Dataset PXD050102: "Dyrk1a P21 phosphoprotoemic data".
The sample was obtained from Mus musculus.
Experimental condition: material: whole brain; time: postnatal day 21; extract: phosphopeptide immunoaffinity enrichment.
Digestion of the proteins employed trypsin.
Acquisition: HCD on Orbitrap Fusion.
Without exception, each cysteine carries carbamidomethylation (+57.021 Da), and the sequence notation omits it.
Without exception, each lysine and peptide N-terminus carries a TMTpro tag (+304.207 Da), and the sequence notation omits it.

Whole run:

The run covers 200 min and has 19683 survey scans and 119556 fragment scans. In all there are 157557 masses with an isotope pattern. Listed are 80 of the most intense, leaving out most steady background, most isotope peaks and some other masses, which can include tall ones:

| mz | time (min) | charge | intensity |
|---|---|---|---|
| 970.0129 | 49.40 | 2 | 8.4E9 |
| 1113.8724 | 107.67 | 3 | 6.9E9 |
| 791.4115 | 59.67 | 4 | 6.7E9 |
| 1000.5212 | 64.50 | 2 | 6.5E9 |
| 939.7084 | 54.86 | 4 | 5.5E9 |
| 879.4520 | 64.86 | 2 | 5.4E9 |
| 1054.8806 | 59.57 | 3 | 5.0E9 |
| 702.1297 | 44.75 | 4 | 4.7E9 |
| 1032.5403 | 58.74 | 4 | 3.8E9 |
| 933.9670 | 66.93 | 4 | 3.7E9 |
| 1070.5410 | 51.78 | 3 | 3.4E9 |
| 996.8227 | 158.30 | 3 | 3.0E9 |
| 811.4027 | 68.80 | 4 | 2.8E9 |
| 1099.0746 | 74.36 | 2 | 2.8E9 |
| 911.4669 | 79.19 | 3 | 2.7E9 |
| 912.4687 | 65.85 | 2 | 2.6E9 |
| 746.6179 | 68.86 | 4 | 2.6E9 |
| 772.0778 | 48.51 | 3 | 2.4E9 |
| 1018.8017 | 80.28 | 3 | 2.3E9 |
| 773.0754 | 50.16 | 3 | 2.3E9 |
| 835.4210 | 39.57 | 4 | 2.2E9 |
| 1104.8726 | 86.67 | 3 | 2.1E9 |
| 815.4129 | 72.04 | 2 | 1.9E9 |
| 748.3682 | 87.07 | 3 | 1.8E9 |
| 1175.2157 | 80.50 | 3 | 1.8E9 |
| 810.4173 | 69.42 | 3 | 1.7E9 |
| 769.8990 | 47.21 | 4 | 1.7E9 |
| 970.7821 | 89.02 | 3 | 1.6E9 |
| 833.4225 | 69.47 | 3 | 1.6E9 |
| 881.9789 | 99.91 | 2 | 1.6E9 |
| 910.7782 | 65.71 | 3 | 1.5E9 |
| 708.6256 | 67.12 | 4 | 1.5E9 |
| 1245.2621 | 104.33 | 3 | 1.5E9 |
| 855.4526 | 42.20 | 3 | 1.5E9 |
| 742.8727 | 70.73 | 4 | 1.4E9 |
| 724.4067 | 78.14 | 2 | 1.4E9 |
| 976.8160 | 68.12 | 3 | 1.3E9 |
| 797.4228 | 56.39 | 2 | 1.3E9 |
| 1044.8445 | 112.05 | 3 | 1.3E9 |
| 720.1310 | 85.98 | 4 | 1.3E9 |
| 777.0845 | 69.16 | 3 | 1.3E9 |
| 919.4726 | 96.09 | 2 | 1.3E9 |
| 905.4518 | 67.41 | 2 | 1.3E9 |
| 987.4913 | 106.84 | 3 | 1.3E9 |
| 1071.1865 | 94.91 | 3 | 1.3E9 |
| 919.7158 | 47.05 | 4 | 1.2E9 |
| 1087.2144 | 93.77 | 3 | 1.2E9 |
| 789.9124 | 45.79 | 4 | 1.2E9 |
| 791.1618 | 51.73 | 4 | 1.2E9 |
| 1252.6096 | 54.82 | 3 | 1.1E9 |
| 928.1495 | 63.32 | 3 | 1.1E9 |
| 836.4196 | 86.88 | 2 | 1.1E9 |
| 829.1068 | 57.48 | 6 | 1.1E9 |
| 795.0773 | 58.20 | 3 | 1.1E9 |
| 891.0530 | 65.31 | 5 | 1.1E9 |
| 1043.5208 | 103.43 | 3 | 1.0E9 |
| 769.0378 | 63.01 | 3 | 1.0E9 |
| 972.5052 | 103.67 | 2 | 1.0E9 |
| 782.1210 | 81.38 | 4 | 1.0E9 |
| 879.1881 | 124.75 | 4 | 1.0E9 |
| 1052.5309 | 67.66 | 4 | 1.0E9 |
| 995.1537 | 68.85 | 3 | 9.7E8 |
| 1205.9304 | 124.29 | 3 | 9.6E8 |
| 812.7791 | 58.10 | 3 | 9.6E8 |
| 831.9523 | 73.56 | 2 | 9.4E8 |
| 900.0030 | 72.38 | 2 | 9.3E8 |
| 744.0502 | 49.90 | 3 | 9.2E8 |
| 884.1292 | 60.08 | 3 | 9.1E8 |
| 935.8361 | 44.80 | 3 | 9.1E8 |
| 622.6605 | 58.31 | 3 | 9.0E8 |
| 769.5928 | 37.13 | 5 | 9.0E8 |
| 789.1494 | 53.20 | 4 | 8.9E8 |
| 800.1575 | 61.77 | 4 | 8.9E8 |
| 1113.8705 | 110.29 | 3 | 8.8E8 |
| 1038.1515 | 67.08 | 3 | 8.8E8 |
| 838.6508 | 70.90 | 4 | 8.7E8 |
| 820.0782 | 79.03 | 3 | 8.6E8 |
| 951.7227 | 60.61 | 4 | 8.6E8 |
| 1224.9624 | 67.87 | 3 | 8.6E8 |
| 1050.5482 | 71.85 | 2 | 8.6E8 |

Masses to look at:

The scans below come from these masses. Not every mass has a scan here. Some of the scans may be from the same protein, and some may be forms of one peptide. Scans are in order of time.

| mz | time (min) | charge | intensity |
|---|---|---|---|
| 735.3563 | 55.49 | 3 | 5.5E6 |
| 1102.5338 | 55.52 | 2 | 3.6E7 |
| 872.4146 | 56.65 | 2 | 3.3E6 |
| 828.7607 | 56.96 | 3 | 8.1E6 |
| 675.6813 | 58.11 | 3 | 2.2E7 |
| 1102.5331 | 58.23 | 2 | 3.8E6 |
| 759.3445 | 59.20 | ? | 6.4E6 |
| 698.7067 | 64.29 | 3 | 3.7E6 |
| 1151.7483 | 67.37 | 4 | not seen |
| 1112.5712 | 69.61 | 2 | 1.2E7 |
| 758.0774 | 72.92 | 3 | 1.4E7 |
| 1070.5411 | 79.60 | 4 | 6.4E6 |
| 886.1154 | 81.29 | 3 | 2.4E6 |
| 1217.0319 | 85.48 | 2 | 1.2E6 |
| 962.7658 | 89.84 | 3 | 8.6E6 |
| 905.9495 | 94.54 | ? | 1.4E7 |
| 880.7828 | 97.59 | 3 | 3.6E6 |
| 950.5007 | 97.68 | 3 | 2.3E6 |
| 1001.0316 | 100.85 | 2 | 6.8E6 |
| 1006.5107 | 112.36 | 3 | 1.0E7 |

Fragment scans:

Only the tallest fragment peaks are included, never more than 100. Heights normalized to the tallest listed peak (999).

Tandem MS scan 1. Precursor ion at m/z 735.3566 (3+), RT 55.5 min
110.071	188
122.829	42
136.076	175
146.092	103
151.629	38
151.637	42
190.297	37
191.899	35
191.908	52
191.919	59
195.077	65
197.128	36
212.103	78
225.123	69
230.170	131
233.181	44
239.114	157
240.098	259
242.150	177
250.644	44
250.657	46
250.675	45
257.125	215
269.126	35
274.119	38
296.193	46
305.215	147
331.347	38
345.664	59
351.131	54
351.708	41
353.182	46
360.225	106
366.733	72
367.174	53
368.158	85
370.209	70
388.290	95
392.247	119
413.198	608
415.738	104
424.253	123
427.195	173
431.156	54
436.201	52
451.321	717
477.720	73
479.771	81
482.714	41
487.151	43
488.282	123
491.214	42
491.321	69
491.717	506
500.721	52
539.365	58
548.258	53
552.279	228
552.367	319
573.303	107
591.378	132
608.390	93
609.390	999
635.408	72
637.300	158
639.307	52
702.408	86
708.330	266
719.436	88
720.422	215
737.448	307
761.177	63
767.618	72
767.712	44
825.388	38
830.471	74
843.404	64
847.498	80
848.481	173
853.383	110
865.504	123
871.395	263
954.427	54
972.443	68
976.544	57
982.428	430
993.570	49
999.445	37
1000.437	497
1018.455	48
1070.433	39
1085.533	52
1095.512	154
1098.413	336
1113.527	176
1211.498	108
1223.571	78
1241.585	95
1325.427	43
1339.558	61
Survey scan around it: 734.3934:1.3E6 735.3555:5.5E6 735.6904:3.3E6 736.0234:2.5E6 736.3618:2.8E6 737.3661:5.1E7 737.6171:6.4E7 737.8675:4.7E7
Peptide: SCSS(ph)YELQQQGTK (95%)
From: Muscarinic acetylcholine receptor M3 (Chrm3, Q9ERZ3)
Ions assigned:
  609.39 y3
  451.32 y1
  1000.44 b6-98
  1098.41 b6
  552.37 y2
  737.45 y4
  708.33 b4-98
  871.40 b5-98
  552.28 b2
  257.13 int. QQ
  720.42 y4-17
  242.15 int. LQ
  1113.53 b7-98
  136.08 immonium Y
  848.48 y5-17
  305.22 cleaved tag
  591.38 y3-18
  424.25 y5-18^2+
  865.50 y5
  488.28 y6-18^2+
  392.25 b1
  1211.50 b7
  360.23 y4-18^2+
  1241.59 b8-98
  719.44 y4-18
  847.50 y5-18
  370.21 int. LQQ
  1339.56 b8
  976.54 y6-17
  639.31 b3
  993.57 y6
  296.19 y3-18^2+

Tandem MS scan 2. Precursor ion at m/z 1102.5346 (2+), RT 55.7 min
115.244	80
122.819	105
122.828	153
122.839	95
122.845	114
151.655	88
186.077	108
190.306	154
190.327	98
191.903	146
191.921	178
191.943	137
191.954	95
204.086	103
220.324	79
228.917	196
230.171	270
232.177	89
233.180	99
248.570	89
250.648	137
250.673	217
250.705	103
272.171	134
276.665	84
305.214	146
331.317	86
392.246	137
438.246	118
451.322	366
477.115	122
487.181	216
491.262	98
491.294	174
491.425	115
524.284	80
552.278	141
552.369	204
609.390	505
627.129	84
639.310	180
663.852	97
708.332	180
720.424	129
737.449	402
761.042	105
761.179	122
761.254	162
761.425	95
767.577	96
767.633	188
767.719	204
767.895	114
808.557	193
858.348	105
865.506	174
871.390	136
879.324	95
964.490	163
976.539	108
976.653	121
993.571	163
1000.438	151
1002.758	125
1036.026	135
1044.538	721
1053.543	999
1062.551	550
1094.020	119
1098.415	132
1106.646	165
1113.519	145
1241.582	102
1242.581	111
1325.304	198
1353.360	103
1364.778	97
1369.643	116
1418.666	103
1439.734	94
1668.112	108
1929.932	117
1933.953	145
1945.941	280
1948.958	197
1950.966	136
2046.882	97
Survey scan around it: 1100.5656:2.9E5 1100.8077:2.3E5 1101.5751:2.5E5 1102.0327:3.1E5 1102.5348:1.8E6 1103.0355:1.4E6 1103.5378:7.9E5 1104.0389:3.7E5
Same neutral mass as scan 1, at another charge and at about the same time. Shared peaks include scan 1's b3, b6, y1, y2, y3, y4, y5 and y6.
Peptide: SCSS(ph)YELQQQGTK (98%)
From: Muscarinic acetylcholine receptor M3 (Chrm3, Q9ERZ3)
Ions assigned:
  1053.54 parent-98^2+
  609.39 y3
  737.45 y4
  451.32 y1
  552.37 y2
  708.33 b4-98
  639.31 b3
  865.51 y5
  1106.65 y7
  993.57 y6
  1000.44 b6-98
  305.21 cleaved tag
  1113.52 b7-98
  552.28 b2
  392.25 b1
  871.39 b5-98
  1098.42 b6
  720.42 y4-17
  1094.02 parent-17^2+
  1369.64 b9-98
  1242.58 b8-98 isotope
  976.54 y6-17
  1241.58 b8-98
  524.28 a2

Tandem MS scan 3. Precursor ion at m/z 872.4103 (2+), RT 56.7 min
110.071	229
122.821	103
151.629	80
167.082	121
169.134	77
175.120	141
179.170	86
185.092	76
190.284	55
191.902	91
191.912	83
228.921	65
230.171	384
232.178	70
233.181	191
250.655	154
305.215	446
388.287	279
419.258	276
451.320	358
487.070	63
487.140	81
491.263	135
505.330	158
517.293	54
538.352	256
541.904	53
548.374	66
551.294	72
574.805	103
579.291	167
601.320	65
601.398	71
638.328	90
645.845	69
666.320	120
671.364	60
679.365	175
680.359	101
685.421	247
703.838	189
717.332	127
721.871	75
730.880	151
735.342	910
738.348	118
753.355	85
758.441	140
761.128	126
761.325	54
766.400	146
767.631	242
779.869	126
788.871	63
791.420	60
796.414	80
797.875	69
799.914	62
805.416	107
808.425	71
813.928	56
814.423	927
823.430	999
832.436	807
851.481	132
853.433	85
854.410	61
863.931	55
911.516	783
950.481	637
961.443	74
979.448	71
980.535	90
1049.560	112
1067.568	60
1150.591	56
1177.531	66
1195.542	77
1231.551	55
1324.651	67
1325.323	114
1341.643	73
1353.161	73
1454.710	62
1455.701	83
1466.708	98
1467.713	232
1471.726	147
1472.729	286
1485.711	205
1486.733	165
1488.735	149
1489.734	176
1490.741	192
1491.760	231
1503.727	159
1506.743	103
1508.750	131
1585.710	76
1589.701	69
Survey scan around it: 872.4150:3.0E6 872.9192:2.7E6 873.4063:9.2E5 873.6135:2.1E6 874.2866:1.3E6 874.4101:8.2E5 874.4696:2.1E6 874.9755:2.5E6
Peptide: NCSS(ph)PEFSK (90%)
From: Copine-1 (Cpne1, Q8C166)
Ions assigned:
  823.43 parent-98^2+
  735.34 b4-98
  911.52 y5
  305.22 cleaved tag
  451.32 y1
  419.26 b1
  538.35 y2
  685.42 y3
  579.29 b2
  666.32 b3
  638.33 a3
  980.54 y6-98
  1195.54 b8-98
  961.44 b6-98
  551.29 a2
  1067.57 y7-98

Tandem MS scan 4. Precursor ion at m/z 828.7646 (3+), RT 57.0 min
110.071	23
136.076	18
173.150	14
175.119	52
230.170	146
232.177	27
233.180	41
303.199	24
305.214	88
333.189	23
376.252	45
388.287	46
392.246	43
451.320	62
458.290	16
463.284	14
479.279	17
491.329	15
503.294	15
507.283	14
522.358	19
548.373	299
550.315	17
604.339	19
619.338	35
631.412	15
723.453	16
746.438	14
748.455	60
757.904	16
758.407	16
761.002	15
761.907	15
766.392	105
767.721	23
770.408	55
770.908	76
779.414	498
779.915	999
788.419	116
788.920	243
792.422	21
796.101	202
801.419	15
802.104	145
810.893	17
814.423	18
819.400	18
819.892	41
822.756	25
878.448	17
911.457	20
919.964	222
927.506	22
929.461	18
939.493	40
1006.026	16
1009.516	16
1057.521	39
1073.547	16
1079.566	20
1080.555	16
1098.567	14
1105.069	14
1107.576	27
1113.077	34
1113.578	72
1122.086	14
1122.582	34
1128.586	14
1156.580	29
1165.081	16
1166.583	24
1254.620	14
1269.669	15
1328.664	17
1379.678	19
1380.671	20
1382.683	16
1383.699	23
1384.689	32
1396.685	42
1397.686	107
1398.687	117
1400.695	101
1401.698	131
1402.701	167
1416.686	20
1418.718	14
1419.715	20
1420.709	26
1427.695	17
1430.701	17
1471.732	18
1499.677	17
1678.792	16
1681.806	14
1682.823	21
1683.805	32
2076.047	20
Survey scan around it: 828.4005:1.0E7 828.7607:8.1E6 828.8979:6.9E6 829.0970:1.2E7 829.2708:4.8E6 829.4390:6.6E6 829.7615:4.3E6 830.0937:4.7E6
Peptide: ASTSDYQVISDRQT(ph)PK (99%)
From: Nucleoporin NUP35 (Nup35, Q8R4R6)
Ions assigned:
  548.37 y2
  919.96 b14-98^2+
  796.10 parent-98^3+
  766.39 b5
  305.21 cleaved tag
  451.32 y1
  376.25 b1
  1057.52 b7
  1156.58 b8
  822.76 parent-18^3+
  911.46 b6-18
  814.42 b12^2+
  1471.73 b11
  136.08 immonium Y
  929.46 b6
  878.45 b13^2+
  458.29 y5-98^2+
  1006.03 y15-98^2+
  1269.67 b9
  631.41 y3-98
  507.28 y5^2+
  463.28 b2
  1128.59 y6

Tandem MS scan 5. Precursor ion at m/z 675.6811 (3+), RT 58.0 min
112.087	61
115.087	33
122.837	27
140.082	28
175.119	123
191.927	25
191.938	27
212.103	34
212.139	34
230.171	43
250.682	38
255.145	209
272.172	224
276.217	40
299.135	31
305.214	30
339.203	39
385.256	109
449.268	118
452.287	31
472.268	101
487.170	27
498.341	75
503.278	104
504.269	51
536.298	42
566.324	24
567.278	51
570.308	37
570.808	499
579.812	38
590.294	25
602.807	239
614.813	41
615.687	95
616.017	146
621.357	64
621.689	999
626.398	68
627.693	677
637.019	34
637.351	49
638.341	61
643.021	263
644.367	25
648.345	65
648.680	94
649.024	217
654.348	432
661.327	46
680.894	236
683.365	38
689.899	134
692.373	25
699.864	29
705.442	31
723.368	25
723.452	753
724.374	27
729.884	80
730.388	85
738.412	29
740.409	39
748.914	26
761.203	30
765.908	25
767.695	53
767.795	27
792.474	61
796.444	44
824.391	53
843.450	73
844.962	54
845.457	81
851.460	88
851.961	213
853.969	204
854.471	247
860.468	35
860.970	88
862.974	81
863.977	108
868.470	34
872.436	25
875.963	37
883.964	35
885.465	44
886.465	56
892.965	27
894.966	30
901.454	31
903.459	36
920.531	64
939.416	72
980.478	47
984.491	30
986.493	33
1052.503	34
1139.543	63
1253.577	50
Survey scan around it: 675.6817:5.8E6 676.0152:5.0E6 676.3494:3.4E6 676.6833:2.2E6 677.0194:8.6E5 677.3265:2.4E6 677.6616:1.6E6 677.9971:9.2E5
Peptide: M(ox)DGNLRQS(ph)PQLLPR (99%)
From: Metaxin (Mtx3, D3YTP3)
Ions assigned:
  723.45 y6
  654.35 parent-64^3+
  643.02 parent-98^3+
  602.81 b8-98^2+
  680.89 y12-98^2+
  272.17 y2
  255.15 y2-17
  175.12 y1
  385.26 y3
  503.28 b2-64
  730.39 y12^2+ isotope
  729.88 y12^2+
  498.34 y4
  626.40 y5
  920.53 y8-98
  792.47 y7-98
  112.09 immonium R-17
  567.28 b2
  504.27 b6^2+
  339.20 int. PQL
  452.29 int. PQLL
  305.21 cleaved tag
  738.41 y13-98^2+
  872.44 y7-18
  692.37 y11-18^2+

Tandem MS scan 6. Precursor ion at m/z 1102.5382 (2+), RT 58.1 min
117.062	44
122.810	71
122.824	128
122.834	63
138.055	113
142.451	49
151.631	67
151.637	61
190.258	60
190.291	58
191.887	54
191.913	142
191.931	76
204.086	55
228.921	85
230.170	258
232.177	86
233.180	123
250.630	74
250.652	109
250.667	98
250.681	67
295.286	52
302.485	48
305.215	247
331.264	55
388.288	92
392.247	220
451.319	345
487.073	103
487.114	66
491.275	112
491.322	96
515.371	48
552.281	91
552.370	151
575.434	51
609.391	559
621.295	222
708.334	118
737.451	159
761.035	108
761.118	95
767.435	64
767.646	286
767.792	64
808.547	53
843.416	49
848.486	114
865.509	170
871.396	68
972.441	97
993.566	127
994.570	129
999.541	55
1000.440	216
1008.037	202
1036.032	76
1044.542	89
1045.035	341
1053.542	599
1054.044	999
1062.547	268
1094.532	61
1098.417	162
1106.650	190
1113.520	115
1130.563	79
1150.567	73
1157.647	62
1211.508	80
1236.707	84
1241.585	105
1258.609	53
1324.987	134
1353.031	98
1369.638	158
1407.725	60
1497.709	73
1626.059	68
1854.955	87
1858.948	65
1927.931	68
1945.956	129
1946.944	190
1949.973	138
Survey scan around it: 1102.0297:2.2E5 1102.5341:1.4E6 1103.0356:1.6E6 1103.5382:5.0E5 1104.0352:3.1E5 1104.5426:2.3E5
Same precursor as scan 2, but 2 min later. A modification may sit on another residue here, which would move the fragments between the two sites. The peaks in common include scan 2's b6, y1, y2, y3, y4, y5, y6 and y7.
Peptide: SCS(ph)SYELQQQGTK (90%) / SCSS(ph)YELQQQGTK (10%)
From: Muscarinic acetylcholine receptor M3 (Chrm3, Q9ERZ3)
Ions assigned for the first candidate:
  1054.04 parent-98^2+ isotope
  1053.54 parent-98^2+
  609.39 y3
  451.32 y1
  305.22 cleaved tag
  621.30 b3-98
  392.25 b1
  1000.44 b6-98
  1106.65 y7
  865.51 y5
  1098.42 b6
  737.45 y4
  1369.64 b9-98
  552.37 y2
  994.57 y6 isotope
  993.57 y6
  708.33 b4-98
  1113.52 b7-98
  848.49 y5-17
  1241.59 b8-98
  552.28 b2
  1211.51 b7
  1497.71 b10-98
  871.40 b5-98

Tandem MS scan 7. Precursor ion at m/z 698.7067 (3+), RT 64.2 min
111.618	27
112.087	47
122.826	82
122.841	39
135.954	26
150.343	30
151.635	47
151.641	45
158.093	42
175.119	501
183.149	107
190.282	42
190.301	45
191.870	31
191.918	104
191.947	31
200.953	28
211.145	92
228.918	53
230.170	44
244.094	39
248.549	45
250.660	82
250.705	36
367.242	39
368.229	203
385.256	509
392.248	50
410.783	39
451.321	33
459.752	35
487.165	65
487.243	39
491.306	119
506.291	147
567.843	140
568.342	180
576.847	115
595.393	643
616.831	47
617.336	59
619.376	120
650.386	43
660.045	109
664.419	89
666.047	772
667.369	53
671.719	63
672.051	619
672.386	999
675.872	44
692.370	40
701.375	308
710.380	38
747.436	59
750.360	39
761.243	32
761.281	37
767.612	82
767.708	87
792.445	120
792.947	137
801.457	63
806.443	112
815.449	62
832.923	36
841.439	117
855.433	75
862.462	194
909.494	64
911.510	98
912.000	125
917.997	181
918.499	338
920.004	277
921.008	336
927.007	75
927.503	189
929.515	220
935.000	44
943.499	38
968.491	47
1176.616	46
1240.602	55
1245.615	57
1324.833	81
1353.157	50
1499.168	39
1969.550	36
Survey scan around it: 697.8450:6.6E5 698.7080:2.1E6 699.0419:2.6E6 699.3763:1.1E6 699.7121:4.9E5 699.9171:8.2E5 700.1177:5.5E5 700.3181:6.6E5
Peptide: SNLQDTNVRS(ph)PIPIR (99%)
From: Erythrocyte membrane protein band 4.1 like 4b (Epb41l4b, A2ALK6)
Ions assigned:
  666.05 parent-98^3+
  595.39 y5
  385.26 y3
  175.12 y1
  918.50 y7
  701.38 b10-98^2+
  368.23 y3-17
  862.46 b5
  568.34 y10-98^2+ isotope
  506.29 b2
  567.84 y10-98^2+
  619.38 b3
  806.44 b12-98^2+
  183.15 int. PI-28
  911.51 b14-98^2+
  211.15 int. PI
  664.42 y6-98
  855.43 b12^2+
  617.34 y10^2+ isotope
  747.44 b4
  392.25 b1
  616.83 y10^2+
  112.09 immonium R-17
  1176.62 b8
  158.09 y1-17
  750.36 b10^2+
  244.09 int. QD
  459.75 y7^2+

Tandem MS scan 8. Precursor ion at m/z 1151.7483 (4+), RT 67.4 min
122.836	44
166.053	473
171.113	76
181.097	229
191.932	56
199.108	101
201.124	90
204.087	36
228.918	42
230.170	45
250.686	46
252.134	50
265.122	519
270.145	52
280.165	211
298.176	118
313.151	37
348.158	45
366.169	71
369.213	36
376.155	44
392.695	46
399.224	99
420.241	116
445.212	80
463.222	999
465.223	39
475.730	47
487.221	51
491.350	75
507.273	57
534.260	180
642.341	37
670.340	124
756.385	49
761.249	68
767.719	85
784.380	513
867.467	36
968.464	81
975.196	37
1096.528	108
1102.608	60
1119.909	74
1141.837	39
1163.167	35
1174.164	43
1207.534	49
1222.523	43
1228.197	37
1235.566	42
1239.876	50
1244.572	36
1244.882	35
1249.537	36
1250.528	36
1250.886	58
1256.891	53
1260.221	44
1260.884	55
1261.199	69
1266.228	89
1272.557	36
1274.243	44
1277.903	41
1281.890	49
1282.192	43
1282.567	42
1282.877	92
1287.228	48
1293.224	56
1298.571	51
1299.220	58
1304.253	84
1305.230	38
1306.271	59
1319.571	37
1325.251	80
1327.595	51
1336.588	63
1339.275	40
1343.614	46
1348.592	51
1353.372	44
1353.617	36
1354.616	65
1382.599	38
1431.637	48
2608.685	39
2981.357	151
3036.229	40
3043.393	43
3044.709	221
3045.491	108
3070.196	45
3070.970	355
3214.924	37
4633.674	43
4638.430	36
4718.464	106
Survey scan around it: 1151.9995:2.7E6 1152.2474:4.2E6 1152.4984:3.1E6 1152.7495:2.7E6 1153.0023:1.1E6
Peptide: none found

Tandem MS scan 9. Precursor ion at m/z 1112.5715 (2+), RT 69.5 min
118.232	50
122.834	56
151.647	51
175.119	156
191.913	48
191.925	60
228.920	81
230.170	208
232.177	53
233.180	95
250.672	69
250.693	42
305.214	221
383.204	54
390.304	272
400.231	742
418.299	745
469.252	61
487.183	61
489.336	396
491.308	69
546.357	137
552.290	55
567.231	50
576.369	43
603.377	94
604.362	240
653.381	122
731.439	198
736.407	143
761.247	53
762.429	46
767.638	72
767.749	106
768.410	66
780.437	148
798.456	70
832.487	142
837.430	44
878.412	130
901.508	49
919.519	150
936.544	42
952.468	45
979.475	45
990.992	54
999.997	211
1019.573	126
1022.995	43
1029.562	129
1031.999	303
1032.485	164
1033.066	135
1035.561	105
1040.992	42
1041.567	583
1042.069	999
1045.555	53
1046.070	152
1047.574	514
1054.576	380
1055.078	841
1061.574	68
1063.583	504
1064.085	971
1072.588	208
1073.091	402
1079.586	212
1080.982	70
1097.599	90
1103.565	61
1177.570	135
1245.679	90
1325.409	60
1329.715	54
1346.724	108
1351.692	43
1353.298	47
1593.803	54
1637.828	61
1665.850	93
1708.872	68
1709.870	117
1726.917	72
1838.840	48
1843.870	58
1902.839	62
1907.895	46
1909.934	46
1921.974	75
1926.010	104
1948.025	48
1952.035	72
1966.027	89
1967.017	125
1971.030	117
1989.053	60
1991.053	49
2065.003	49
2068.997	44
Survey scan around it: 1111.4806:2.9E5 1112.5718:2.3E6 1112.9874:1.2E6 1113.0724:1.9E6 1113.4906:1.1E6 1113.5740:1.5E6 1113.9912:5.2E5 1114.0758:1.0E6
Peptide: LAGGQTSQPTTPLTS(ph)PQR (99%)
From: Ubiquitin conjugation factor E4 B (Ube4b, Q9ES00)
Ions assigned:
  1064.09 parent-98^2+ isotope
  418.30 b1
  400.23 y3
  1047.57 b8
  1063.58 parent-98^2+
  489.34 b2
  390.30 a1
  305.21 cleaved tag
  1079.59 y10-98
  731.44 b5
  175.12 y1
  919.52 b7
  780.44 y7-98
  832.49 b6
  546.36 b3
  1177.57 y10
  878.41 y7
  1029.56 b8-18
  1709.87 y17-98 isotope
  1346.72 b11
  603.38 b4
  1245.68 b10
  1921.97 b16
  1726.92 b15-98
  1952.04 b17-98
  1708.87 y17-98
  1637.83 y16-98
  469.25 y4-98
  1103.57 parent-18^2+
  383.20 y3-17
  567.23 y4
  901.51 b7-18

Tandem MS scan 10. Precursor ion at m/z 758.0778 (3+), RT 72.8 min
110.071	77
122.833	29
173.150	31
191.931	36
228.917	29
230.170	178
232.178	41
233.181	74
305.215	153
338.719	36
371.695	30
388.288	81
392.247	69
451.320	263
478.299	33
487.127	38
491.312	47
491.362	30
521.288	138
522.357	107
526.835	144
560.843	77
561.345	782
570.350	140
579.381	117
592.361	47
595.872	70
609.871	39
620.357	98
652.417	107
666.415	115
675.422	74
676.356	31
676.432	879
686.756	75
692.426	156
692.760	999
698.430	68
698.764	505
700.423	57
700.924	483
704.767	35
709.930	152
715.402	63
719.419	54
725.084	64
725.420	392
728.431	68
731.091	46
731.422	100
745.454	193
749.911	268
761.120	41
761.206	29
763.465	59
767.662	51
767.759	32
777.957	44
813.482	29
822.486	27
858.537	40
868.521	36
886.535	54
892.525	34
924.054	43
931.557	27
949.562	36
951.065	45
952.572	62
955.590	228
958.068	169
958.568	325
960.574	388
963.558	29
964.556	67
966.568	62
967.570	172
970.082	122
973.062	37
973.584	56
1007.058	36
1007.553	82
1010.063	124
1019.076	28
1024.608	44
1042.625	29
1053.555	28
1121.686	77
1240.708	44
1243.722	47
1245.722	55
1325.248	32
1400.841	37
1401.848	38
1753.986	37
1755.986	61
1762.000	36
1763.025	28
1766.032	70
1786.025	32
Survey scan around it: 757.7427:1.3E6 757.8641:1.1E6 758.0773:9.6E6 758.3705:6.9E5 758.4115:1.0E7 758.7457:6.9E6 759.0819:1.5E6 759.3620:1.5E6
Peptide: SEVKS(ph)PLS(ph)PGAK (99%)
From: Erythrocyte membrane protein band 4.1 like 4b (Epb41l4b, A2ALK6)
Ions assigned:
  676.43 y4
  561.35 b5-98^2+
  725.42 parent-98^3+
  749.91 b8-98^2+
  451.32 y1
  955.59 y7-98
  745.45 y5-98
  305.22 cleaved tag
  526.84 b4^2+
  521.29 b2
  579.38 y3
  666.42 b7-98^2+
  522.36 y2
  620.36 b3
  1121.69 b5-98
  392.25 b1
  715.40 b7^2+
  592.36 a3
  858.54 y6-98
  609.87 b6-98^2+
  338.72 y4^2+
  478.30 y7-98^2+

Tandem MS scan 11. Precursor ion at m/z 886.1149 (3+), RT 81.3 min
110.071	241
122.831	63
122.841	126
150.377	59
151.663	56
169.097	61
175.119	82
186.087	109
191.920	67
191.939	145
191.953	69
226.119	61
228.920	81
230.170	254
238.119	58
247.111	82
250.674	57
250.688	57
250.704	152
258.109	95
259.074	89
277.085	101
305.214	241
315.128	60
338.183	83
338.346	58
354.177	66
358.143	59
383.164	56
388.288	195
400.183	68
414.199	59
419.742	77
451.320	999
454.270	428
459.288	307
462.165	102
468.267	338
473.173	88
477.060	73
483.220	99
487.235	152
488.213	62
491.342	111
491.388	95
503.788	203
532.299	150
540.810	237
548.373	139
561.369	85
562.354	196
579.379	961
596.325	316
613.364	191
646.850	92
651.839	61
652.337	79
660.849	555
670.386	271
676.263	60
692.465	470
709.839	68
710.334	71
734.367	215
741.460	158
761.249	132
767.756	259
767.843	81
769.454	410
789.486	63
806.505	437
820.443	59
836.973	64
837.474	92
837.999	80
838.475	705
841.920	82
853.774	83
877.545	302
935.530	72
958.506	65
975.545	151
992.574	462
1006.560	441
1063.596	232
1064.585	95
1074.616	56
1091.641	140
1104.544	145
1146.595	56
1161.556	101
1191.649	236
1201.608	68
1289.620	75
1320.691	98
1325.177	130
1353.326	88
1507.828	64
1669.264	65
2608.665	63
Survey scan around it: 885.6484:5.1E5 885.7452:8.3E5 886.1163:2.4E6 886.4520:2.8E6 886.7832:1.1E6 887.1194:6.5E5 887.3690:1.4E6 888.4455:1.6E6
Peptide: PGPGGVS(ph)PAGQEM(ox)VDANLQK (99%)
From: Metaxin (Mtx3, D3YTP3)
Ions assigned:
  451.32 y1
  579.38 y2
  838.48 b7-98
  692.47 y3
  992.57 y6
  1006.56 b9-98
  806.51 y4
  769.45 b6
  459.29 b2
  877.55 y5
  670.39 b5
  305.21 cleaved tag
  1191.65 b11-98
  1063.60 b10-98
  562.35 y2-17
  613.36 b4
  741.46 a6
  975.55 y6-17
  1104.54 b9
  1091.64 y7
  186.09 int. GQ
  462.17 int. GQEM(ox)
  277.09 int. EM(ox)
  1161.56 b10
  483.22 int. PAGQE
  1320.69 b12-98
  258.11 int. QE
  259.07 int. EM(ox)-18
  561.37 y2-18
  247.11 int. M(ox)V
  1289.62 b11
  935.53 b8-98
  400.18 int. VDAN
  354.18 int. PAGQ
  789.49 y4-17
  226.12 int. PAG
  169.10 int. PA
  315.13 int. GQE
  414.20 int. DANL
  1074.62 y7-17

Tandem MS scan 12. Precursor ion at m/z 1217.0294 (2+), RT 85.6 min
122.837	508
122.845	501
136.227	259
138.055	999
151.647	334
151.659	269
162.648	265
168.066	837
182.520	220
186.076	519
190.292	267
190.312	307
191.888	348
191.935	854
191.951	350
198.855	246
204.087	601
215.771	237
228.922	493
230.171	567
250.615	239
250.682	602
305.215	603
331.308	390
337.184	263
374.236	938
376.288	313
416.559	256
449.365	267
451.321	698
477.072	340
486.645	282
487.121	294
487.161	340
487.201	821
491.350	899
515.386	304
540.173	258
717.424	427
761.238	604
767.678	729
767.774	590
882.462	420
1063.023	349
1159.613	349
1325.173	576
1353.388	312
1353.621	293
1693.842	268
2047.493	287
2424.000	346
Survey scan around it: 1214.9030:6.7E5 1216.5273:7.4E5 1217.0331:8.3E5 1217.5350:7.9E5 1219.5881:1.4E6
Peptide: not identified

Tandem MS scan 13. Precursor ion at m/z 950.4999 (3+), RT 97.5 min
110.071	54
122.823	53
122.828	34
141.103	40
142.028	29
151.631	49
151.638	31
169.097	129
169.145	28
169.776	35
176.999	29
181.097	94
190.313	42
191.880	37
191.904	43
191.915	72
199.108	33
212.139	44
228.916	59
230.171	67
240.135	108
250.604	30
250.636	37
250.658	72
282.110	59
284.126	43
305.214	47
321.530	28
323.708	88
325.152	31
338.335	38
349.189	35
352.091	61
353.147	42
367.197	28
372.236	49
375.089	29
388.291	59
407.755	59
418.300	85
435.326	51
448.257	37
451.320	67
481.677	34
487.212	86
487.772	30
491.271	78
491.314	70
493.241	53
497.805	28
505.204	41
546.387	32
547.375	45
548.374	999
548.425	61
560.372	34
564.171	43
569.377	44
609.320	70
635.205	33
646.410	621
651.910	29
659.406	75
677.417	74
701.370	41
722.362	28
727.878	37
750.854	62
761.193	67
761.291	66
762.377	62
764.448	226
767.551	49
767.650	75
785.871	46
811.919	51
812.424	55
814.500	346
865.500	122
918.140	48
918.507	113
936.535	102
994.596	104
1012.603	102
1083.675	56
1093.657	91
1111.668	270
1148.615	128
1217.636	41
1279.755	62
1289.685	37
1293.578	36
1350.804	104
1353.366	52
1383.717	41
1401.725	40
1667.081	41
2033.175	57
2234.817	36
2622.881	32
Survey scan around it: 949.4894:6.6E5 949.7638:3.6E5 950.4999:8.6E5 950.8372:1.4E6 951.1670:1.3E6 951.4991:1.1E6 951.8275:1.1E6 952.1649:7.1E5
Peptide: ILDPAY(ph)PDVTLPLNS(ph)EVPK (20%) / ILDPAYPDVT(ph)LPLNS(ph)EVPK (15%) / ILDPAY(ph)PDVT(ph)LPLNSEVPK (10%) / none of these (55%)
From: Ubiquitin conjugation factor E4 B (Ube4b, Q9ES00), if the peptide is right
Ions assigned for the first candidate:
  548.37 y2
  646.41 b3
  814.50 b5
  418.30 b1
  451.32 y1
  305.21 cleaved tag
  284.13 int. DPA

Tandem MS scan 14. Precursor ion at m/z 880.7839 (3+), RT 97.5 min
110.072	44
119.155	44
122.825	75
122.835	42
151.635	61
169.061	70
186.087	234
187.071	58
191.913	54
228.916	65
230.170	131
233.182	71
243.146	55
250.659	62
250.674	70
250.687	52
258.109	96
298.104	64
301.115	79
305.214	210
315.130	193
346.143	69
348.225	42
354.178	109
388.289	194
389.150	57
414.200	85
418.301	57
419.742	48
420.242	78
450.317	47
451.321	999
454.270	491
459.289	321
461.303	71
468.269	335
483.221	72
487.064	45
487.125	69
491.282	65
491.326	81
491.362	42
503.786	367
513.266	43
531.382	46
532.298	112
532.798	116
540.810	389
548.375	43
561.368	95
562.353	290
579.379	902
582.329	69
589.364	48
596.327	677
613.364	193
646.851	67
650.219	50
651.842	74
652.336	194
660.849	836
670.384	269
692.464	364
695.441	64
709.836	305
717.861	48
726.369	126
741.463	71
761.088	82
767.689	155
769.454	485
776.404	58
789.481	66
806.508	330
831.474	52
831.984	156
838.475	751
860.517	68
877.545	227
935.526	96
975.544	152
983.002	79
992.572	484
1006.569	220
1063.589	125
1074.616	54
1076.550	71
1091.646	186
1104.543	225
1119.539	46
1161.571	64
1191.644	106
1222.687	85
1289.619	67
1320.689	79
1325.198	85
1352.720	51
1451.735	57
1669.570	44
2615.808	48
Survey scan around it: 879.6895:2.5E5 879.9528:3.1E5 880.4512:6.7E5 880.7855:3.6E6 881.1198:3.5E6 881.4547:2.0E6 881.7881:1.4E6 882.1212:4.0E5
Relative to scan 11, the neutral mass is about 15.99 Da lighter. Recurring here: scan 11's b11, y1, y2, y3, y4, y5, y6 and y7.
Peptide: PGPGGVS(ph)PAGQEMVDANLQK (99%)
From: Metaxin (Mtx3, D3YTP3)
Ions assigned:
  451.32 y1
  579.38 y2
  838.48 b7-98
  769.45 b6
  992.57 y6
  692.46 y3
  806.51 y4
  459.29 b2
  562.35 y2-17
  670.38 b5
  186.09 int. GQ
  877.55 y5
  1104.54 b9
  1006.57 b9-98
  305.21 cleaved tag
  613.36 b4
  315.13 int. GQE
  1091.65 y7
  975.54 y6-17
  1063.59 b10-98
  354.18 int. PAGQ
  1191.64 b11-98
  935.53 b8-98
  258.11 int. QE
  561.37 y2-18
  1222.69 y8
  414.20 int. DANL
  1320.69 b12-98
  301.12 int. DAN
  483.22 int. PAGQE
  741.46 a6
  1076.55 a9
  346.14 int. MVD
  860.52 y5-17
  1289.62 b11
  789.48 y4-17
  1161.57 b10
  187.07 int. DA
  1451.74 b13-98
  389.15 int. QEM
  1074.62 y7-17

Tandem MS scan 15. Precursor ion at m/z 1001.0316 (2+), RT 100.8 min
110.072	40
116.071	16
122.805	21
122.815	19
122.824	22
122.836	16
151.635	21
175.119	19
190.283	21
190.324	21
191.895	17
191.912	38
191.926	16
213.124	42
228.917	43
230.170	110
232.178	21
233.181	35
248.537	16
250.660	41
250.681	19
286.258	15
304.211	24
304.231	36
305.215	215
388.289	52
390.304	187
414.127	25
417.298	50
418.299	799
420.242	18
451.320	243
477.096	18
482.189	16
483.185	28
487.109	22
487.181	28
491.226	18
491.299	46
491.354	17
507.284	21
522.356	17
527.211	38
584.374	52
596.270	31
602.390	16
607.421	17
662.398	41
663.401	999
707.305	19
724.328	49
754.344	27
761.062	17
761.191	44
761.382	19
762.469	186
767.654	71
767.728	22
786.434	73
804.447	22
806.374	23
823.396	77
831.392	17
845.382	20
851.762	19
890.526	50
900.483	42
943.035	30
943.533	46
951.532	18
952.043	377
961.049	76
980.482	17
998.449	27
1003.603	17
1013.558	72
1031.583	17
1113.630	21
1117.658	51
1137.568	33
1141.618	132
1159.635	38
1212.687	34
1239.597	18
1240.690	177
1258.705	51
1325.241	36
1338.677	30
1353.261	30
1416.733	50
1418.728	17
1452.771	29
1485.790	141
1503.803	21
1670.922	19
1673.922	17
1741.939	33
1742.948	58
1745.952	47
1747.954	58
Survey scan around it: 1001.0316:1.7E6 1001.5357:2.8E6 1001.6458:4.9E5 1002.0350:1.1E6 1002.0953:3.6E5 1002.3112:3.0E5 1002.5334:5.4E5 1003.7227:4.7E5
Peptide: LPSS(ph)DNLQVPDK (80%) / LPS(ph)SDNLQVPDK (15%)
From: Muscarinic acetylcholine receptor M3 (Chrm3, Q9ERZ3)
Ions assigned for the first candidate:
  663.40 y3
  418.30 b1
  952.04 parent-98^2+
  451.32 y1
  305.22 cleaved tag
  390.30 a1
  762.47 y4
  1240.69 b9-98
  1485.79 y11-98
  1141.62 b8-98
  786.43 b5-98
  1013.56 b7-98
  584.37 b3-18
  1117.66 y7
  890.53 y5
  900.48 b6-98
  1338.68 b9
  1452.77 b11-98
  998.45 b6
  1239.60 b8
  1003.60 y6
  602.39 b3

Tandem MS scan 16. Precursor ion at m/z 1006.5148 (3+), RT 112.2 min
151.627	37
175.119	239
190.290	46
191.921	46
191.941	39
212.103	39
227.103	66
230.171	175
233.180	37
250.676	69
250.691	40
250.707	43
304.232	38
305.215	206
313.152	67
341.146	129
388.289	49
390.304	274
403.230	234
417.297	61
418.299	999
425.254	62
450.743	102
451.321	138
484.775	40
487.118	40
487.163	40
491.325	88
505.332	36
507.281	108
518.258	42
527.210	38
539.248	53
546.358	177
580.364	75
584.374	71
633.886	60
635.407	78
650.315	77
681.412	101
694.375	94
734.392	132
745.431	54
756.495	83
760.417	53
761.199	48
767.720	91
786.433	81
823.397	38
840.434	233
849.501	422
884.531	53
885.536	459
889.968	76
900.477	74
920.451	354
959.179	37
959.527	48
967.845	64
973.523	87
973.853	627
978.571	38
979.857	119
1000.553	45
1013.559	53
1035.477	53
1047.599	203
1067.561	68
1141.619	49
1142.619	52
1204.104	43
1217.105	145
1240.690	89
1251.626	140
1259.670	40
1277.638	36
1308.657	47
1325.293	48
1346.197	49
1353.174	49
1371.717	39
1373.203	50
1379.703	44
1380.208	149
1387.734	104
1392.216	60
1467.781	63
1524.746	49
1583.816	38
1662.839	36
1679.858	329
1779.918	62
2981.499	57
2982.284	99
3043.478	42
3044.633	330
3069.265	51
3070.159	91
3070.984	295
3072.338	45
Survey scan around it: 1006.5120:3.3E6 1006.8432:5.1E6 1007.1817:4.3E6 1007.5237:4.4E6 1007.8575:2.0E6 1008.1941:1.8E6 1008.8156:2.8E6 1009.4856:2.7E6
Peptide: LPS(ph)SDNLQVPDKDLGTMDVER (50%) / LPSS(ph)DNLQVPDKDLGTMDVER (45%)
From: Muscarinic acetylcholine receptor M3 (Chrm3, Q9ERZ3)
Ions assigned for the first candidate:
  418.30 b1
  973.85 parent-98^3+
  920.45 y8
  1679.86 y12
  390.30 a1
  175.12 y1
  403.23 y3
  840.43 y12^2+
  305.22 cleaved tag
  1251.63 y20-98^2+
  734.39 y10^2+
  1240.69 b9-98
  786.43 b5-98
  889.97 y13^2+
  900.48 b6-98
  584.37 b3-98
  1067.56 y16^2+
  1467.78 y10
  1013.56 b7-98
  1035.48 y9
  760.42 int. PDKD
  1142.62 b8-98 isotope
  1141.62 b8-98
  1000.55 b13-98^2+
  518.26 y4
  1662.84 y12-17

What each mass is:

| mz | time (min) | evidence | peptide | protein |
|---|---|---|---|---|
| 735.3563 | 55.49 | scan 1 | SCSS(ph)YELQQQGTK | Chrm3 |
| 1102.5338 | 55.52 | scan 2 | SCSS(ph)YELQQQGTK | Chrm3 |
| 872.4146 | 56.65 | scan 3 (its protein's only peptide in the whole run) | NCSS(ph)PEFSK | Cpne1 (rests on one peptide) |
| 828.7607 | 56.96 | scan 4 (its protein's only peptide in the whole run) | ASTSDYQVISDRQT(ph)PK | Nup35 (rests on one peptide) |
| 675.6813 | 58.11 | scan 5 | M(ox)DGNLRQS(ph)PQLLPR | Mtx3 |
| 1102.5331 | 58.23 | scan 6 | SCS(ph)SYELQQQGTK (site uncertain) | Chrm3 |
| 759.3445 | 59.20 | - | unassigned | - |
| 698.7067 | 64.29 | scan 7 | SNLQDTNVRS(ph)PIPIR | Epb41l4b |
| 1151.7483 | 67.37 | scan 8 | unassigned | - |
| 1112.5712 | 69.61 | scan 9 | LAGGQTSQPTTPLTS(ph)PQR | Ube4b |
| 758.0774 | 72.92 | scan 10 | SEVKS(ph)PLS(ph)PGAK | Epb41l4b |
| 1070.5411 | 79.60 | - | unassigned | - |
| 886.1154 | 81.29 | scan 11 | PGPGGVS(ph)PAGQEM(ox)VDANLQK | Mtx3 |
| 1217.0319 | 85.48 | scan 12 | unassigned | - |
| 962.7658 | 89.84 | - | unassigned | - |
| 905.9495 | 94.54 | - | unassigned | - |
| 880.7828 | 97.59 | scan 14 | PGPGGVS(ph)PAGQEMVDANLQK | Mtx3 |
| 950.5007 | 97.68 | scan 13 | ILDPAY(ph)PDVTLPLNS(ph)EVPK (only a guess) | Ube4b, if the peptide is right |
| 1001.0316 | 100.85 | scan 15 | LPSS(ph)DNLQVPDK (site uncertain) | Chrm3 |
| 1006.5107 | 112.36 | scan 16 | LPS(ph)SDNLQVPDKDLGTMDVER (site uncertain) | Chrm3 |

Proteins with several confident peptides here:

- Scans 1, 2, 6, 15 and 16: 3 peptides of Muscarinic acetylcholine receptor M3 (Chrm3, Q9ERZ3). These scans cover residues 288-300 and 382-402 of its 589 residues.
- Scans 5, 11 and 14: 2 peptides of Metaxin (Mtx3, D3YTP3). These scans cover residues 243-262 and 277-290 of its 312 residues.
- Scans 7 and 10: 2 peptides of Erythrocyte membrane protein band 4.1 like 4b (Epb41l4b, A2ALK6). These scans cover residues 636-650 and 728-739 of its 899 residues.